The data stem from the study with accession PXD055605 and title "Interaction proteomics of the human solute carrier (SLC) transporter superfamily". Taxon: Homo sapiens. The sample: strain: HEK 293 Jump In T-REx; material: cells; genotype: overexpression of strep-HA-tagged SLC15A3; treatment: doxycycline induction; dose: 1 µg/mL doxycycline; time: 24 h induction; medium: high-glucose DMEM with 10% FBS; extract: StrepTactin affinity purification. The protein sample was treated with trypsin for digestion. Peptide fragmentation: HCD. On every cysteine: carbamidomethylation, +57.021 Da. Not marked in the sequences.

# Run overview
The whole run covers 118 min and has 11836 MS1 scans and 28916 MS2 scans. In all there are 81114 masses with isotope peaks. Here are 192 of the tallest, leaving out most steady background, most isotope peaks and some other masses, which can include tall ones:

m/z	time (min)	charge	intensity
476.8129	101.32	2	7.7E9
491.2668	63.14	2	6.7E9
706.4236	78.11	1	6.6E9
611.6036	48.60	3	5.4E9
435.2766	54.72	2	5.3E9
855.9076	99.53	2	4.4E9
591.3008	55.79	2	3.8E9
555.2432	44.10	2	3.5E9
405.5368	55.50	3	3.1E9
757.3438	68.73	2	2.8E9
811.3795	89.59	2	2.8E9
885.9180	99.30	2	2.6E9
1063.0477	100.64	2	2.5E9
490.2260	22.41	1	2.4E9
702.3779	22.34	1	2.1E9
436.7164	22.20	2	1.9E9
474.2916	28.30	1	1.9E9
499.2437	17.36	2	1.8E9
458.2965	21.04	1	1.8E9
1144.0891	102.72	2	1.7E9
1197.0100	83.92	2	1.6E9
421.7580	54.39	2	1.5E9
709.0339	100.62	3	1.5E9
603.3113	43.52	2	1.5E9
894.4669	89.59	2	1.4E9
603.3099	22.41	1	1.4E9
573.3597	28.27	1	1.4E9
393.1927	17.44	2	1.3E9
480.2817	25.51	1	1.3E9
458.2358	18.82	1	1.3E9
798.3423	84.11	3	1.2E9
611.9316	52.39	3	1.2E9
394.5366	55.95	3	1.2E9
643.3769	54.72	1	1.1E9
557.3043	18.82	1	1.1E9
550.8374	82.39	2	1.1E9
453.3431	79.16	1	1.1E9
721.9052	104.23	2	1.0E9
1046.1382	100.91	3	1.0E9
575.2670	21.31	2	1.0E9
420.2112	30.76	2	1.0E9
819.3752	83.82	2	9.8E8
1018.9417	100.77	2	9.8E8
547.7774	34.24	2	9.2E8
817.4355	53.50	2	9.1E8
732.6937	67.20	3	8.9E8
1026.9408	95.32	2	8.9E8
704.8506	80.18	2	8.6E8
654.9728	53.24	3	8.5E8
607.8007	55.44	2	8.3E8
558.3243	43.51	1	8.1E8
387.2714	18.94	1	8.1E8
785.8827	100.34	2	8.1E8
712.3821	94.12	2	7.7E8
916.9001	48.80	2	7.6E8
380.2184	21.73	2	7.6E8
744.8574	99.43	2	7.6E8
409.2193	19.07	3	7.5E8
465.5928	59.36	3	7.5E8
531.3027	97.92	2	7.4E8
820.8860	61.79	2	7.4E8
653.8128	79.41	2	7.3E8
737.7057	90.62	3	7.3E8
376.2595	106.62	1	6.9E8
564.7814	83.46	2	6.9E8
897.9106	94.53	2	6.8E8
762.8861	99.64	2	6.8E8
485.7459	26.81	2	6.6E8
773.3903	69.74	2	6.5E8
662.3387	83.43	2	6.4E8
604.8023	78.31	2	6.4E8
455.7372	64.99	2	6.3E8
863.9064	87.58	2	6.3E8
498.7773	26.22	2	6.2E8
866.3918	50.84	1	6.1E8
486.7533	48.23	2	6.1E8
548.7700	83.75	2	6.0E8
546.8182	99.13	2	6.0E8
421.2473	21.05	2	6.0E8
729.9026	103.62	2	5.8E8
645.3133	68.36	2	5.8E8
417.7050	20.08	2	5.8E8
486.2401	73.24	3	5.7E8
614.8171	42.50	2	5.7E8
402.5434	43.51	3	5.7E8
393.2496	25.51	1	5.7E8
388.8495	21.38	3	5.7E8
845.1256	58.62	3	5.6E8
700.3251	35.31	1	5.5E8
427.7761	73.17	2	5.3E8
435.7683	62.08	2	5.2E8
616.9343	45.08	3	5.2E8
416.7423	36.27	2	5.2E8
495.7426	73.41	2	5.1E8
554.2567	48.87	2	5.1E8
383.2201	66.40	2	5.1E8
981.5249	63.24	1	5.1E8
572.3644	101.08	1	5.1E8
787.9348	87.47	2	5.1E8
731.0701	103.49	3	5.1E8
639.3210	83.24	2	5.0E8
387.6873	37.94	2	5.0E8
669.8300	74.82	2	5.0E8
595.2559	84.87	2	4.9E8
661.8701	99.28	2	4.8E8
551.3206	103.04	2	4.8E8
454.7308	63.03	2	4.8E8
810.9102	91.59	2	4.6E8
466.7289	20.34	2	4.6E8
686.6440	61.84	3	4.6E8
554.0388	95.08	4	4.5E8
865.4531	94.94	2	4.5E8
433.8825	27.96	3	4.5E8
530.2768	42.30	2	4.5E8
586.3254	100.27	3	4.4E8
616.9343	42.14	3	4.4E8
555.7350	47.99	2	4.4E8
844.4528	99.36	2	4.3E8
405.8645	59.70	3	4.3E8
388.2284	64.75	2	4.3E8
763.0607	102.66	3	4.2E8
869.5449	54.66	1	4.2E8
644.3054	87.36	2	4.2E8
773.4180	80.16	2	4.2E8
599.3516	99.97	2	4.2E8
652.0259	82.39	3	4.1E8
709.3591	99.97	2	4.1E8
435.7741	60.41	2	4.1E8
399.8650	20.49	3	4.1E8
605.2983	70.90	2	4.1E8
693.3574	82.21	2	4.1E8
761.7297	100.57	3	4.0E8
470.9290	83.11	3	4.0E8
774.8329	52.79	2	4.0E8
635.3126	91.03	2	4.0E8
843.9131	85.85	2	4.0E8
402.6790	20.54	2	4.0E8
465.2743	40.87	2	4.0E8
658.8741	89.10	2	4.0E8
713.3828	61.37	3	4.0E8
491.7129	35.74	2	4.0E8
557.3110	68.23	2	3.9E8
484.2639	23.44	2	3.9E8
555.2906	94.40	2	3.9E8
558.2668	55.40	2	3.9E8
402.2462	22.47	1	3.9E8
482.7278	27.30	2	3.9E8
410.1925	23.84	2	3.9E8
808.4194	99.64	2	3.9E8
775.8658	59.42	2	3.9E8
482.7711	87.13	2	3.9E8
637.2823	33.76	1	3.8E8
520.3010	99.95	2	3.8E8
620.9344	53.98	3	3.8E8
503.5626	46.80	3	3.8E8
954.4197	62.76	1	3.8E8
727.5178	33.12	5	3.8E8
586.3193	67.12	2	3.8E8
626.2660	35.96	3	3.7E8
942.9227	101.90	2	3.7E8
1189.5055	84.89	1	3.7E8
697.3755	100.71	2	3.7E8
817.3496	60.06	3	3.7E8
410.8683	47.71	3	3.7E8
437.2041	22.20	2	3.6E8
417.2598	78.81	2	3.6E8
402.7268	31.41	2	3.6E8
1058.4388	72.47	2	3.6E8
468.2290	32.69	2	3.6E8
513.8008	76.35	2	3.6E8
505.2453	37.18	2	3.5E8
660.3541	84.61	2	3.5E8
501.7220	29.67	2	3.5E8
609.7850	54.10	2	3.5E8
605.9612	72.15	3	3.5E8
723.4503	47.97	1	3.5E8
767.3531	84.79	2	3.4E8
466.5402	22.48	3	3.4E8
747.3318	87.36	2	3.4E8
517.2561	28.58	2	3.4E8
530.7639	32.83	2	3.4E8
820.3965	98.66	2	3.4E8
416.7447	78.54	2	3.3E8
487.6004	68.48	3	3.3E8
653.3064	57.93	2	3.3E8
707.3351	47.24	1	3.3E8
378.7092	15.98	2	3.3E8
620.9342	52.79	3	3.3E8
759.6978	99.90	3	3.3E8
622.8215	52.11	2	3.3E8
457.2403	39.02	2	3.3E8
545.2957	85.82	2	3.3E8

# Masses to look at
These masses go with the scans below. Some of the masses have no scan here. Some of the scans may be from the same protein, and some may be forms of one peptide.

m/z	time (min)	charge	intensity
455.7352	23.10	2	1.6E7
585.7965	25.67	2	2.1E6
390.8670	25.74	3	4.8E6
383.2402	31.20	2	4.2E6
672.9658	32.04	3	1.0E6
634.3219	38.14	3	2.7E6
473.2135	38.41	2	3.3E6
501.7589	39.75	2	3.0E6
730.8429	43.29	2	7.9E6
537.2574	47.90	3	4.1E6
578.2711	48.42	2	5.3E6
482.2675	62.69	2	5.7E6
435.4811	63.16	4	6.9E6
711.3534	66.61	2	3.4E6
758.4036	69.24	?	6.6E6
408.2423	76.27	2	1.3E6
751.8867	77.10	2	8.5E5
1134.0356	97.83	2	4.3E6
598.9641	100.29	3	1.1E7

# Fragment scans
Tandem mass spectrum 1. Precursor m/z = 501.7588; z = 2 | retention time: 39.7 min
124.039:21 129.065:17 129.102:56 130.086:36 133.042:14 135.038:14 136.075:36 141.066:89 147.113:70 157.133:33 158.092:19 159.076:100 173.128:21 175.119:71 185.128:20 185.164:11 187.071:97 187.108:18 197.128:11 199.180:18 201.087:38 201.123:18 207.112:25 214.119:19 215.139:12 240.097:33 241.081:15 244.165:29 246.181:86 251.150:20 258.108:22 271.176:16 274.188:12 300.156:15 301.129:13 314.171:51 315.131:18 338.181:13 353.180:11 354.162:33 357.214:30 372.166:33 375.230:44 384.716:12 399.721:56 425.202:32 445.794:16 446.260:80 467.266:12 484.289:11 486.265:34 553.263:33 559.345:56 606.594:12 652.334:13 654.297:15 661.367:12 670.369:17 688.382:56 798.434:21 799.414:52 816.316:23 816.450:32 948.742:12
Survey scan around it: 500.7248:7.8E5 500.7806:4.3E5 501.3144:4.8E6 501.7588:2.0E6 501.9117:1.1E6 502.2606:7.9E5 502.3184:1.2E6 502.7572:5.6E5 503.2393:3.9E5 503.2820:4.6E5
First choice: GEQELAEVK
Reliability: 99%
Close rivals: none close
Explained peaks: 129.102 y(1)-H2O | 130.086 y(1)-NH3 | 147.113 y(1) | 157.133 int(LA-CO) | 159.076 a(2) | 185.128 int(LA) | 187.071 b(2) | 201.087 int(AE) | 240.097 int(EQ-H2O) | 246.181 y(2) | 258.108 int(EQ) | 300.156 int(AEV) | 314.171 int(ELA) | 315.131 b(3) | 357.214 y(3)-H2O | 399.721 y(7)-H2O²⁺ | 446.260 y(4) | 559.345 y(5) | 688.382 y(6) | 798.434 y(7)-H2O | 799.414 y(7)-NH3 | 816.450 y(7)

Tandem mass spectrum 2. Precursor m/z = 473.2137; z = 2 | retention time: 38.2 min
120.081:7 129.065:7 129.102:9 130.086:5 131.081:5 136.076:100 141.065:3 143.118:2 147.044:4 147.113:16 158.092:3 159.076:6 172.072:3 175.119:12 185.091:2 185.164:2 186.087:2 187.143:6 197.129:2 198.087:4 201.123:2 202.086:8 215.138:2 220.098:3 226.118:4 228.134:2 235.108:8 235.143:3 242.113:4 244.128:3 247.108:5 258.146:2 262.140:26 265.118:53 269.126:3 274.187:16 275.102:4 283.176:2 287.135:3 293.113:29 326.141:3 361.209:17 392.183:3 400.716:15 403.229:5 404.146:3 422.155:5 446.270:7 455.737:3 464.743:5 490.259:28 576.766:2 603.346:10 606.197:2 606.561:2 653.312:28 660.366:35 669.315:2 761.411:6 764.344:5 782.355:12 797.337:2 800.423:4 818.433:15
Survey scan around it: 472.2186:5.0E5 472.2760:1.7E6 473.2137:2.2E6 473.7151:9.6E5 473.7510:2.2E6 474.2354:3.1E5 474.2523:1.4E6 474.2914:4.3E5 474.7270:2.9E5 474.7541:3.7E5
First choice: YEYEVDK
Reliability: 99%
Close rivals: none close
Explained peaks: 129.102 y(1)-H2O | 130.086 y(1)-NH3 | 136.076 Y immonium | 147.113 y(1) | 244.128 y(2)-H2O | 262.140 y(2) | 265.118 a(2) | 275.102 b(2)-H2O | 293.113 b(2) | 361.209 y(3) | 392.183 int(YEV) | 404.146 int(EYE-H2O) | 422.155 int(EYE) | 653.312 y(5) | 764.344 y(6)-H2O | 782.355 y(6)
Another precursor seems to contribute: GAGTGLSEVR, 2+, precursor 473.75. Ions: 129.065 b(2) | 175.119 y(1) | 186.087 b(3) | 274.187 y(2) | 287.135 b(4) | 403.229 y(3) | 490.259 y(4) | 603.346 y(5) | 660.366 y(6) | 761.411 y(7) | 818.433 y(8)

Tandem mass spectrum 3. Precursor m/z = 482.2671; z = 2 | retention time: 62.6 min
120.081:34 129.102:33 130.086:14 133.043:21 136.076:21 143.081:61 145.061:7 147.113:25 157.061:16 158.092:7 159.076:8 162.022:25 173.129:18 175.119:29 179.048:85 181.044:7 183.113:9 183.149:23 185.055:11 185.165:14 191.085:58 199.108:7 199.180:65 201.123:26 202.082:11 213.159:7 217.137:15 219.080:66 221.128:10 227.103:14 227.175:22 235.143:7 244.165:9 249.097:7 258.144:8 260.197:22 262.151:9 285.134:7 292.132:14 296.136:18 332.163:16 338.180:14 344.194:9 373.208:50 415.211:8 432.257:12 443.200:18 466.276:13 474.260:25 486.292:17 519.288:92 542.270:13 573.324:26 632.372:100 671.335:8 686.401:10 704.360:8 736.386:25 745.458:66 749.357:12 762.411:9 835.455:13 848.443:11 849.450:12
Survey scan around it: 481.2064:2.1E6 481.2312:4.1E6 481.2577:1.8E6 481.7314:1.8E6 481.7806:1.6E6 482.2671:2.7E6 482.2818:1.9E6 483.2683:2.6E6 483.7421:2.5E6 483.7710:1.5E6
First choice: SMIISASVR
Reliability: 90%
Close rivals: none close
Explained peaks: 158.092 y(1)-NH3 | 175.119 y(1) | 191.085 a(2) | 219.080 b(2) | 258.144 int(ASV) | 332.163 b(3) | 344.194 y(3)-NH3 | 432.257 y(4) | 519.288 y(5) | 632.372 y(6) | 745.458 y(7)

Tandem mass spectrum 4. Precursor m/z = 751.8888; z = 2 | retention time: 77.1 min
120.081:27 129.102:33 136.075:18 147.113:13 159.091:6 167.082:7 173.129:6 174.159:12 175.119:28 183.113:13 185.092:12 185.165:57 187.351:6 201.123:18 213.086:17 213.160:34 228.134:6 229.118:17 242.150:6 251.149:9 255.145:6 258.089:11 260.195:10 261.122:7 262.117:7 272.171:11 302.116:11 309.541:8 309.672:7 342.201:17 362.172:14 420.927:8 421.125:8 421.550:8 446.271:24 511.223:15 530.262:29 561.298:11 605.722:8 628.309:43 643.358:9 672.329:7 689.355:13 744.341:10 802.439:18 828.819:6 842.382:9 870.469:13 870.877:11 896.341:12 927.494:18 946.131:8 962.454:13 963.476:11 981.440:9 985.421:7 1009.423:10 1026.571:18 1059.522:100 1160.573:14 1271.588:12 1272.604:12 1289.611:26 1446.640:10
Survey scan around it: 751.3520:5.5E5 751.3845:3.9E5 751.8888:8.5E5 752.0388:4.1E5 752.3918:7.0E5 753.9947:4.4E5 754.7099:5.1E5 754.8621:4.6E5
First choice: LVETPCIQDSLAR as its M+1 isotope
Reliability: 99%
Close rivals: none close
Explained peaks: 173.129 int(SL-CO) | 175.119 y(1) | 183.113 int(SL-H2O) | 185.165 a(2) | 201.123 int(SL) | 213.160 b(2) | 229.118 int(VE) | 242.150 int(IQ) | 258.089 int(PC) | 342.201 b(3) | 446.271 y(4) | 530.262 y(9)²⁺ | 561.298 y(5) | 672.329 y(6)-NH3 | 689.355 y(6) | 802.439 y(7) | 1059.522 y(9) | 1160.573 y(10) | 1289.611 y(11)

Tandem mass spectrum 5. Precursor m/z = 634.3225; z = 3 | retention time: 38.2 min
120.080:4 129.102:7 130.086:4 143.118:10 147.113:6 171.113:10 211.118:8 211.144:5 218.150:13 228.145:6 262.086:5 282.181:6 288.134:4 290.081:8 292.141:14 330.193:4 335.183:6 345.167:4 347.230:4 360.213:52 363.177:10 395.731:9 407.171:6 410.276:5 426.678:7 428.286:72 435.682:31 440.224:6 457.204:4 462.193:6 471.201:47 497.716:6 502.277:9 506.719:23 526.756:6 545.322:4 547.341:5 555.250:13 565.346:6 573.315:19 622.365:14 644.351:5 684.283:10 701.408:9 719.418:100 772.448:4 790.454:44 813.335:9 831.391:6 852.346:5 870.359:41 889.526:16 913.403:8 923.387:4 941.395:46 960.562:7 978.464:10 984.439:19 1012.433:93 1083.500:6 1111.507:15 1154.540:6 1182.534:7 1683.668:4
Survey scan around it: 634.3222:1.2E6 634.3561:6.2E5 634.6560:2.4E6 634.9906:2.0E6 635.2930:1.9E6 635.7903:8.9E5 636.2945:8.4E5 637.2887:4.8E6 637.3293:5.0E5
First choice: ARPDDEEGAAVAPGHPLAK
Reliability: 99%
Close rivals: none close
Explained peaks: 129.102 y(1)-H2O | 130.086 y(1)-NH3 | 143.118 int(AV-CO) | 147.113 y(1) | 171.113 int(AV) | 211.118 b(2)-NH3 | 211.144 int(PL) | 218.150 y(2) | 228.145 b(2) | 282.181 int(PLA) | 292.141 int(PGH) | 360.213 y(7)²⁺ | 363.177 int(APGH) | 395.731 y(8)²⁺ | 407.171 b(7)²⁺ | 410.276 y(4)-H2O | 426.678 b(8)-H2O²⁺ | 428.286 y(4) | 435.682 b(8)²⁺ | 440.224 b(4) | 462.193 b(9)-H2O²⁺ | 471.201 b(9)²⁺ | 497.716 b(10)-H2O²⁺ | 502.277 int(PGHPL) | 506.719 b(10)²⁺ | 555.250 b(5) | 565.346 y(5) | 573.315 int(PGHPLA) | 622.365 y(6) | 719.418 y(7) | 790.454 y(8) | 813.335 b(7) | 852.346 b(8)-H2O | 870.359 b(8) | 889.526 y(9) | 913.403 a(9) | 923.387 b(9)-H2O | 941.395 b(9) | 960.562 y(10) | 984.439 a(10) | 1012.433 b(10) | 1083.500 a(11) | 1111.507 b(11) | 1154.540 a(12) | 1182.534 b(12)

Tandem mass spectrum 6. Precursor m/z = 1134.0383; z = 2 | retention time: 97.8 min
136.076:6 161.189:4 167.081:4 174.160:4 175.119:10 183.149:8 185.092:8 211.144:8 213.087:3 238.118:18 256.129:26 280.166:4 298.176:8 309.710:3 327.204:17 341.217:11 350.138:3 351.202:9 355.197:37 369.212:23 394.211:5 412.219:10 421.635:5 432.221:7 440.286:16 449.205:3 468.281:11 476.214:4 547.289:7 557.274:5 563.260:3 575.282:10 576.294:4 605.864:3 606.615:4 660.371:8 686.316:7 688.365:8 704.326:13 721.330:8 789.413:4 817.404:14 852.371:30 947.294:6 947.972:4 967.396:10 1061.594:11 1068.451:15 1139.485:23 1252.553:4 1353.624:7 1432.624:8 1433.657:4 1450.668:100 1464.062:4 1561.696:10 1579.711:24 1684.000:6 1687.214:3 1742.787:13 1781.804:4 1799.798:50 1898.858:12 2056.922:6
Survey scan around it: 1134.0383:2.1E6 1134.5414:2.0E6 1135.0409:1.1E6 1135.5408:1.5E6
First choice: unidentified

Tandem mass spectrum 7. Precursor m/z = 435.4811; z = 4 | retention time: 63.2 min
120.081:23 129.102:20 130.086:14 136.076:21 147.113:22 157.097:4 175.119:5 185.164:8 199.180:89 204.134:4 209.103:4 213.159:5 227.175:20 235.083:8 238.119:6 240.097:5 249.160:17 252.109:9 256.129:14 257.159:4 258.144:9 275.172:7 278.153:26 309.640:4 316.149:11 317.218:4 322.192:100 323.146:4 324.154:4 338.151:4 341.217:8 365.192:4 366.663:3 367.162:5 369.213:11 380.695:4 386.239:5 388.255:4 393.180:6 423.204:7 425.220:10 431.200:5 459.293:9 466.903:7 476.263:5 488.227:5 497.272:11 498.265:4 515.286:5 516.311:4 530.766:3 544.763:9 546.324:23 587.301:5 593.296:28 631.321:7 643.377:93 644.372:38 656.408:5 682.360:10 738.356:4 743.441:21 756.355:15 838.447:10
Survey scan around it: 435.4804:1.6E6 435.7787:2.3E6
First choice: IINHAAGSHGVSGIFMK
Reliability: 99%
Close rivals: none close
Explained peaks: 120.081 F immonium | 129.102 y(1)-H2O | 130.086 y(1)-NH3 | 147.113 y(1) | 199.180 a(2) | 227.175 b(2) | 258.144 int(SGI) | 278.153 y(2) | 323.146 int(NHA) | 341.217 b(3) | 365.192 int(INH) | 425.220 y(3) | 466.903 y(14)³⁺ | 631.321 y(13)²⁺ | 682.360 y(6) | 838.447 y(8)

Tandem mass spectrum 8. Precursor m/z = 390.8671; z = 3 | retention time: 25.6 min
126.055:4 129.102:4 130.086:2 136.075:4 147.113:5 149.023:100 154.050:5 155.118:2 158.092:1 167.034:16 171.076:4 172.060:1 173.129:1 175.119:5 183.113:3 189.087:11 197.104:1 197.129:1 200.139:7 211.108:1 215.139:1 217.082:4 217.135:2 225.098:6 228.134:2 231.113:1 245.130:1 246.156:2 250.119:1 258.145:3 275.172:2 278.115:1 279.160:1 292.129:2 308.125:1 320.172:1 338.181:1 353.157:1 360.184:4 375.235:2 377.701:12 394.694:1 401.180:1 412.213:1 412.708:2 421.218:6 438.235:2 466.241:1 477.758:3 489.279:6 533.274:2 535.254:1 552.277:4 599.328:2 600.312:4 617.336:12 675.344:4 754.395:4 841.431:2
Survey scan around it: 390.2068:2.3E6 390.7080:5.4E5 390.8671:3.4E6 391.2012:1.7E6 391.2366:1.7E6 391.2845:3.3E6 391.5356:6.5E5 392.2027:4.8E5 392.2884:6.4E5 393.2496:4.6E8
First choice: SELSHQNSLR
Reliability: 99%
Close rivals: none close
Explained peaks: 158.092 y(1)-NH3 | 175.119 y(1) | 189.087 a(2) | 217.082 b(2) | 320.172 int(LSH-H2O) | 338.181 int(LSH) | 353.157 int(SHQ) | 375.235 y(3) | 377.701 y(6)²⁺ | 412.213 y(7)-H2O²⁺ | 412.708 y(7)-NH3²⁺ | 421.218 y(7)²⁺ | 466.241 int(LSHQ) | 477.758 y(8)²⁺ | 489.279 y(4) | 533.274 y(9)-H2O²⁺ | 599.328 y(5)-H2O | 600.312 y(5)-NH3 | 617.336 y(5) | 754.395 y(6) | 841.431 y(7)

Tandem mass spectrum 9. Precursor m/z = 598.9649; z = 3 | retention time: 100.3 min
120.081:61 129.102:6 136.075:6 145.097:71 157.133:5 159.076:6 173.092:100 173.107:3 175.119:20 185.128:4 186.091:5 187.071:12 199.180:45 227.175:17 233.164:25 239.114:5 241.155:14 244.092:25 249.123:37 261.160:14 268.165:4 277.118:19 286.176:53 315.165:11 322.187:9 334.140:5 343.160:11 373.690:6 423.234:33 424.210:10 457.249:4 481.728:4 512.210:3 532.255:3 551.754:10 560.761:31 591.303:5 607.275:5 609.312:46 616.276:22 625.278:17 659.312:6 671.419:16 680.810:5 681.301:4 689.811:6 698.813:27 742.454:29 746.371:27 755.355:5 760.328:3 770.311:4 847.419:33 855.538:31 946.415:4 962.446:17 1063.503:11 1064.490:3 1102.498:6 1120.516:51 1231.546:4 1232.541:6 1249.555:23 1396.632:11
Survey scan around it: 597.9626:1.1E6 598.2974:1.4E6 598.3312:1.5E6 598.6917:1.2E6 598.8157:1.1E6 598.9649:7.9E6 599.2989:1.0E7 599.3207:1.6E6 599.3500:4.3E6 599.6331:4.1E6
First choice: TALIFEGTDTHWTFR
Reliability: 99%
Close rivals: none close
Explained peaks: 120.081 F immonium | 145.097 a(2) | 157.133 int(AL-CO) | 159.076 int(GT) | 173.092 b(2) | 175.119 y(1) | 185.128 int(AL) | 199.180 int(LI-CO) | 227.175 int(LI) | 233.164 int(IF-CO) | 239.114 int(TH) | 249.123 int(TF) | 261.160 int(IF) | 268.165 b(3)-H2O | 277.118 int(FE) | 286.176 b(3) | 322.187 y(2) | 334.140 int(FEG) | 373.690 y(5)²⁺ | 423.234 y(3) | 424.210 y(6)²⁺ | 481.728 y(7)²⁺ | 532.255 y(8)²⁺ | 551.754 y(9)-H2O²⁺ | 560.761 y(9)²⁺ | 591.303 y(4)-H2O | 609.312 y(4) | 616.276 y(10)-H2O²⁺ | 625.278 y(10)²⁺ | 689.811 y(11)-H2O²⁺ | 698.813 y(11)²⁺ | 746.371 y(5) | 755.355 y(12)²⁺ | 847.419 y(6) | 962.446 y(7) | 1063.503 y(8) | 1102.498 y(9)-H2O | 1120.516 y(9) | 1231.546 y(10)-H2O | 1232.541 y(10)-NH3 | 1249.555 y(10) | 1396.632 y(11)
Another precursor seems to contribute: DAGVIAGLNVLR, 2+, precursor 599.35. Ions: 187.071 b(2) | 244.092 b(3) | 343.160 b(4) | 671.419 y(6) | 742.454 y(7) | 855.538 y(8)

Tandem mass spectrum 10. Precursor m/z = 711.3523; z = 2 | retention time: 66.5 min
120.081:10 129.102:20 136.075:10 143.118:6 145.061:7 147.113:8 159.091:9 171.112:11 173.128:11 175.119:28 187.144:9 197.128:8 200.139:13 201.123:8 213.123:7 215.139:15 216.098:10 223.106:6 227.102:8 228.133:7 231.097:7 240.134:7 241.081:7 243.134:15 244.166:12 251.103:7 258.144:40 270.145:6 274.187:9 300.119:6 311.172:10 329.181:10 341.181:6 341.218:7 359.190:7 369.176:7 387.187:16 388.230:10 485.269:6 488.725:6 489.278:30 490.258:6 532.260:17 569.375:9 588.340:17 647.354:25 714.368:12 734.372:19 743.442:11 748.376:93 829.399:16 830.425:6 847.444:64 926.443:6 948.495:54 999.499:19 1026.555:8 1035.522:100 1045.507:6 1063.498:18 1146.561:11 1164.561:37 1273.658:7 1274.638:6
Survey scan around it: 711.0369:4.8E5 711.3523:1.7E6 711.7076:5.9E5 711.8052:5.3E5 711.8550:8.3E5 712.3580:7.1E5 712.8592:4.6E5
First choice: SGLESTVCVTNVR
Reliability: 90%
Close rivals: none close
Explained peaks: 143.118 int(GL-CO) | 145.061 b(2) | 171.112 int(GL) | 173.128 int(TV-CO) | 175.119 y(1) | 201.123 int(TV) | 215.139 int(LE-CO) | 216.098 int(TN) | 240.134 b(3)-H2O | 243.134 int(LE) | 258.144 b(3) | 274.187 y(2) | 359.190 a(4) | 369.176 b(4)-H2O | 387.187 b(4) | 388.230 y(3) | 489.278 y(4) | 588.340 y(5) | 748.376 y(6) | 830.425 y(7)-NH3 | 847.444 y(7) | 948.495 y(8) | 1035.522 y(9) | 1146.561 y(10)-H2O | 1164.561 y(10)

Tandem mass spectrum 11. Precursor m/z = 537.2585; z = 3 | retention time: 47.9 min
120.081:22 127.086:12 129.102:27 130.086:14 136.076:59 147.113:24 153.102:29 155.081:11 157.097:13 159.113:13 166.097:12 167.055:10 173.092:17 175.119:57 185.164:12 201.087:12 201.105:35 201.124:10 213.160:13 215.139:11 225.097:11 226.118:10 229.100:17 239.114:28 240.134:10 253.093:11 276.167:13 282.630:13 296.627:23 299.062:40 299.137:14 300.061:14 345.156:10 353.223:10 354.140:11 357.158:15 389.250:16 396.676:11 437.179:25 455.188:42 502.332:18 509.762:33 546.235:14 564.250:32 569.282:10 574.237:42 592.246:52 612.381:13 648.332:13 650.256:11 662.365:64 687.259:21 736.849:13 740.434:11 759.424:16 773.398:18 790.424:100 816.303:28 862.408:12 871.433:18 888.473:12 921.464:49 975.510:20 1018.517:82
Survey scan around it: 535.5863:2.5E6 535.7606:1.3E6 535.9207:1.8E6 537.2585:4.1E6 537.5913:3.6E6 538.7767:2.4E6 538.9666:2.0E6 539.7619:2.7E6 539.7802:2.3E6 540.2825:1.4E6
First choice: HTTDHPMQCILTR
Reliability: 99%
Close rivals: none close
Explained peaks: 175.119 y(1) | 201.105 int(PM-CO) | 215.139 int(LT) | 225.097 int(DH-CO) | 229.100 int(PM) | 239.114 b(2) | 253.093 int(DH) | 276.167 y(2) | 296.627 b(5)²⁺ | 345.156 b(6)²⁺ | 354.140 int(TDH) | 357.158 int(PMQ) | 389.250 y(3) | 437.179 b(4)-H2O | 455.188 b(4) | 502.332 y(4) | 509.762 y(8)²⁺ | 564.250 a(5) | 569.282 y(9)-H2O²⁺ | 574.237 b(5)-H2O | 592.246 b(5) | 662.365 y(5) | 736.849 y(12)²⁺ | 773.398 y(6)-NH3 | 790.424 y(6) | 921.464 y(7) | 1018.517 y(8)

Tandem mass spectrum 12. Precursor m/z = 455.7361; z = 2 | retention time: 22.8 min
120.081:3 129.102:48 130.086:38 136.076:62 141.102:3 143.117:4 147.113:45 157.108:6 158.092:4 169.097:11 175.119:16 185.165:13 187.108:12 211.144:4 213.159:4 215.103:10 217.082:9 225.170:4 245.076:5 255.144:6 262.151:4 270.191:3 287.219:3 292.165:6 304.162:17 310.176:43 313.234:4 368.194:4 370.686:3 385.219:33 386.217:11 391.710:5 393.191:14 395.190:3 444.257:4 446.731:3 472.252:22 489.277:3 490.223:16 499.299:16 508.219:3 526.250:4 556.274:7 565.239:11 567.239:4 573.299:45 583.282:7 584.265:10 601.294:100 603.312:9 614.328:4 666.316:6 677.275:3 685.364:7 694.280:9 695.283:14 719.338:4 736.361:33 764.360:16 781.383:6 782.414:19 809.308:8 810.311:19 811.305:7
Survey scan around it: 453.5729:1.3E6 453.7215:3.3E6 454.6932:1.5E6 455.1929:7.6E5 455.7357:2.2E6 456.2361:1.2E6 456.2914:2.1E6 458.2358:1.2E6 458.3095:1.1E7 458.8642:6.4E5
First choice: RLDSEYK
Reliability: 99%
Close rivals: none close
Explained peaks: 129.102 y(1)-H2O | 130.086 y(1)-NH3 | 136.076 Y immonium | 147.113 y(1) | 217.082 int(SE) | 270.191 b(2) | 292.165 y(2)-H2O | 310.176 y(2) | 368.194 b(3)-NH3 | 385.219 b(3) | 444.257 a(4) | 446.731 precursor-H2O²⁺ | 472.252 b(4) | 526.250 y(4) | 573.299 a(5) | 583.282 b(5)-H2O | 584.265 b(5)-NH3 | 601.294 b(5) | 736.361 a(6) | 764.360 b(6)

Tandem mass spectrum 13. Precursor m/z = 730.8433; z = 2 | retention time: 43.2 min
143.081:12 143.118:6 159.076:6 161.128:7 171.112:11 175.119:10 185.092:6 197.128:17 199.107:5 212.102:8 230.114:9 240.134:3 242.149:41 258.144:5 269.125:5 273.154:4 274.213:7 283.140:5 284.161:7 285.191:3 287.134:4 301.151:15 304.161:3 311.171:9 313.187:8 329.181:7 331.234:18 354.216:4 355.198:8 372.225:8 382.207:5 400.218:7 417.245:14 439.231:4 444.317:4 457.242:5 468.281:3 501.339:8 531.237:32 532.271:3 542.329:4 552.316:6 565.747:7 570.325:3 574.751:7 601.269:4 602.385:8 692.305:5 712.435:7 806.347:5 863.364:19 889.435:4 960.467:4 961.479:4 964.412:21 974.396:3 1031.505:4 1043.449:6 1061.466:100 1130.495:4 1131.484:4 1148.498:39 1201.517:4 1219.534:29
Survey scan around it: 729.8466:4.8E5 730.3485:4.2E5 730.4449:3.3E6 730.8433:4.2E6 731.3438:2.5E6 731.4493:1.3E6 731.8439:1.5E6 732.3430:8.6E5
First choice: AAVASPTGNCDLER
Reliability: 99%
Close rivals: none close
Explained peaks: 143.081 b(2) | 143.118 int(AV-CO) | 159.076 int(AS) | 171.112 int(AV) | 175.119 y(1) | 185.092 int(SP) | 199.107 int(PT) | 240.134 int(VAS-H2O) | 242.149 b(3) | 258.144 int(VAS) | 285.191 a(4) | 287.134 y(2)-NH3 | 304.161 y(2) | 313.187 b(4) | 329.181 int(AVAS) | 355.198 int(VASP) | 372.225 a(5) | 382.207 b(5)-H2O | 400.218 b(5) | 417.245 y(3) | 531.237 y(9)²⁺ | 532.271 y(4) | 565.747 y(10)-H2O²⁺ | 574.751 y(10)²⁺ | 601.269 y(11)-H2O²⁺ | 692.305 y(5) | 806.347 y(6) | 863.364 y(7) | 964.412 y(8) | 1043.449 y(9)-H2O | 1061.466 y(9) | 1130.495 y(10)-H2O | 1148.498 y(10) | 1201.517 y(11)-H2O | 1219.534 y(11)

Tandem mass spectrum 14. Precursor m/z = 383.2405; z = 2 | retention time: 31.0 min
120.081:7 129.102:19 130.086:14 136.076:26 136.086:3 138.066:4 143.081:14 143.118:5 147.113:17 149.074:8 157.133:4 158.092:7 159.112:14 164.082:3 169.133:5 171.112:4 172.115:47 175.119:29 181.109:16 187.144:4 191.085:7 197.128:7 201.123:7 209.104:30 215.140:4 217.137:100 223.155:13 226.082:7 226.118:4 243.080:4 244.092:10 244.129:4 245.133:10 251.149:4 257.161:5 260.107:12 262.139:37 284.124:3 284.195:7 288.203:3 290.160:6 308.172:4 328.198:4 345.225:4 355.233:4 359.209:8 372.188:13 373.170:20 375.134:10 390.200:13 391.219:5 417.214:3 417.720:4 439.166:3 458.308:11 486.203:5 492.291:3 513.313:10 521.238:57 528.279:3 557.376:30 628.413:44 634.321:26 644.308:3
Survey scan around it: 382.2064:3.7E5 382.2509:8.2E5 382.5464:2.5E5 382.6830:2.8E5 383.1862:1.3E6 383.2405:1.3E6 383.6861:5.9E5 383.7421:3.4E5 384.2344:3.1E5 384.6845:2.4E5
First choice: HAVIAVR
Reliability: 99%
Close rivals: none close
Explained peaks: 158.092 y(1)-NH3 | 175.119 y(1) | 181.109 a(2) | 209.104 b(2) | 257.161 y(2)-NH3 | 284.195 int(AVI) | 290.160 b(3)-H2O | 308.172 b(3) | 328.198 y(3)-NH3 | 345.225 y(3) | 355.233 int(AVIA) | 458.308 y(4) | 492.291 b(5) | 557.376 y(5) | 628.413 y(6)

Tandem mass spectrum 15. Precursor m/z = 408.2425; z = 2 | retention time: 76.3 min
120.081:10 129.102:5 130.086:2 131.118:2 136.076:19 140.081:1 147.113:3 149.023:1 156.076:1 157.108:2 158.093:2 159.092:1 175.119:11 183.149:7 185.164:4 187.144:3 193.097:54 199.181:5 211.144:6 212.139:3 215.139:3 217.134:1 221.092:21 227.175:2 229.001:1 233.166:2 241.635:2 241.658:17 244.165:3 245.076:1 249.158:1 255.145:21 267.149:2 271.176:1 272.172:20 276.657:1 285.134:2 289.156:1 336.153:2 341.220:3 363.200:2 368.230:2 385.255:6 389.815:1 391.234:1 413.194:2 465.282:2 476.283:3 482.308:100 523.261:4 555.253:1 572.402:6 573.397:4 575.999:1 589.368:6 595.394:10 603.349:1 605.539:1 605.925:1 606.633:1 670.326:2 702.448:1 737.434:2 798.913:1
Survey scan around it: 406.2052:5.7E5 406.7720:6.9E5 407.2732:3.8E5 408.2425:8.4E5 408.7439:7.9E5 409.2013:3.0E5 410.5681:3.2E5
First choice: GYLPLPR
Reliability: 99%
Close rivals: none close
Explained peaks: 136.076 Y immonium | 157.108 y(1)-H2O | 158.093 y(1)-NH3 | 175.119 y(1) | 183.149 int(LP-CO) | 193.097 a(2) | 211.144 int(LP) | 221.092 b(2) | 241.658 y(4)²⁺ | 255.145 y(2)-NH3 | 272.172 y(2) | 368.230 y(3)-NH3 | 385.255 y(3) | 465.282 y(4)-NH3 | 482.308 y(4) | 595.394 y(5)

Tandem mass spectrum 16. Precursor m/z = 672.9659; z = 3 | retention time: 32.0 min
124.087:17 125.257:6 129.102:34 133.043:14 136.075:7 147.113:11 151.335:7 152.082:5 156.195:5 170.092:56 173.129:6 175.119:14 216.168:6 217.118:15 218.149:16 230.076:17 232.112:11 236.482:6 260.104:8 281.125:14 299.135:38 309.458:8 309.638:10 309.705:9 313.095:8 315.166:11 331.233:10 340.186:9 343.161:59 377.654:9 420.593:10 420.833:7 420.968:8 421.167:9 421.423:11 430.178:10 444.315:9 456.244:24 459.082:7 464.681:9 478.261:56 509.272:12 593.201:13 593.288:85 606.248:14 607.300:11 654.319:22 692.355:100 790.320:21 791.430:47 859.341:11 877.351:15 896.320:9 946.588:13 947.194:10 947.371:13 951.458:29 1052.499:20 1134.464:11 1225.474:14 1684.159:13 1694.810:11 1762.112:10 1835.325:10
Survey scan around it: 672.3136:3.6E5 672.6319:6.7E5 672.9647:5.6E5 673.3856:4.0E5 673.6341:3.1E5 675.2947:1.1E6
First choice: KEDDSSQSSTCVVDTTTR as its M+1 isotope
Reliability: 99%
Close rivals: none close
Explained peaks: 133.043 C(cam) immonium | 175.119 y(1) | 430.178 b(8)-H2O²⁺ | 478.261 y(4) | 593.288 y(5) | 692.355 y(6) | 790.320 b(7) | 791.430 y(7) | 859.341 b(8)-H2O | 877.351 b(8) | 951.458 y(8) | 1052.499 y(9)

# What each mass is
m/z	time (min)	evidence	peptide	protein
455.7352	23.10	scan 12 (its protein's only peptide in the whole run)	RLDSEYK	TMEM19 (rests on one peptide)
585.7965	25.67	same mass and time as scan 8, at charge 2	SELSHQNSLR	KCNJ8
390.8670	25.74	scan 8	SELSHQNSLR	KCNJ8
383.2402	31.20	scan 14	HAVIAVR	KCNJ8
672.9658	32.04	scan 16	KEDDSSQSSTCVVDTTTR as its M+1 isotope	TMEM201
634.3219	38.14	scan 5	ARPDDEEGAAVAPGHPLAK	FLVCR1
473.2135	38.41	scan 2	YEYEVDK	ERGIC2
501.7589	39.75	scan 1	GEQELAEVK	SLC1A4
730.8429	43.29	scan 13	AAVASPTGNCDLER	SLC27A4
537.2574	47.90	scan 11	HTTDHPMQCILTR	KCMF1
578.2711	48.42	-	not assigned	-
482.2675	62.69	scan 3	SMIISASVR	KCNJ8
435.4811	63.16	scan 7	IINHAAGSHGVSGIFMK	ERGIC2
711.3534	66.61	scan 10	SGLESTVCVTNVR	KCNJ8
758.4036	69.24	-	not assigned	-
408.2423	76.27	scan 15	GYLPLPR	FLVCR1
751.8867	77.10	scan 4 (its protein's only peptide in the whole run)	LVETPCIQDSLAR as its M+1 isotope	HHAT (rests on one peptide)
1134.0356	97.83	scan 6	not assigned	-
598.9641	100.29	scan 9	TALIFEGTDTHWTFR	SLC27A4

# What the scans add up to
- Scans 2 and 7: 2 peptides of Endoplasmic reticulum-Golgi intermediate compartment protein 2 (ERGIC2, Q96RQ1). These scans cover residues 62-68 and 278-294 of its 377 residues.
- Scans 3, 8, 10 and 14: 4 peptides of ATP-sensitive inward rectifier potassium channel 8 (KCNJ8, Q15842). These scans cover residues 113-125, 196-202, 218-226 and 372-381 of its 424 residues.
- Scans 5 and 15: 2 peptides of Choline/ethanolamine transporter FLVCR1 (FLVCR1, Q9Y5Y0). These scans cover residues 2-27 of its 555 residues.
- Scans 9 and 13: 2 peptides of Long-chain fatty acid transport protein 4 (SLC27A4, Q6P1M0). These scans cover residues 91-105 and 551-564 of its 643 residues.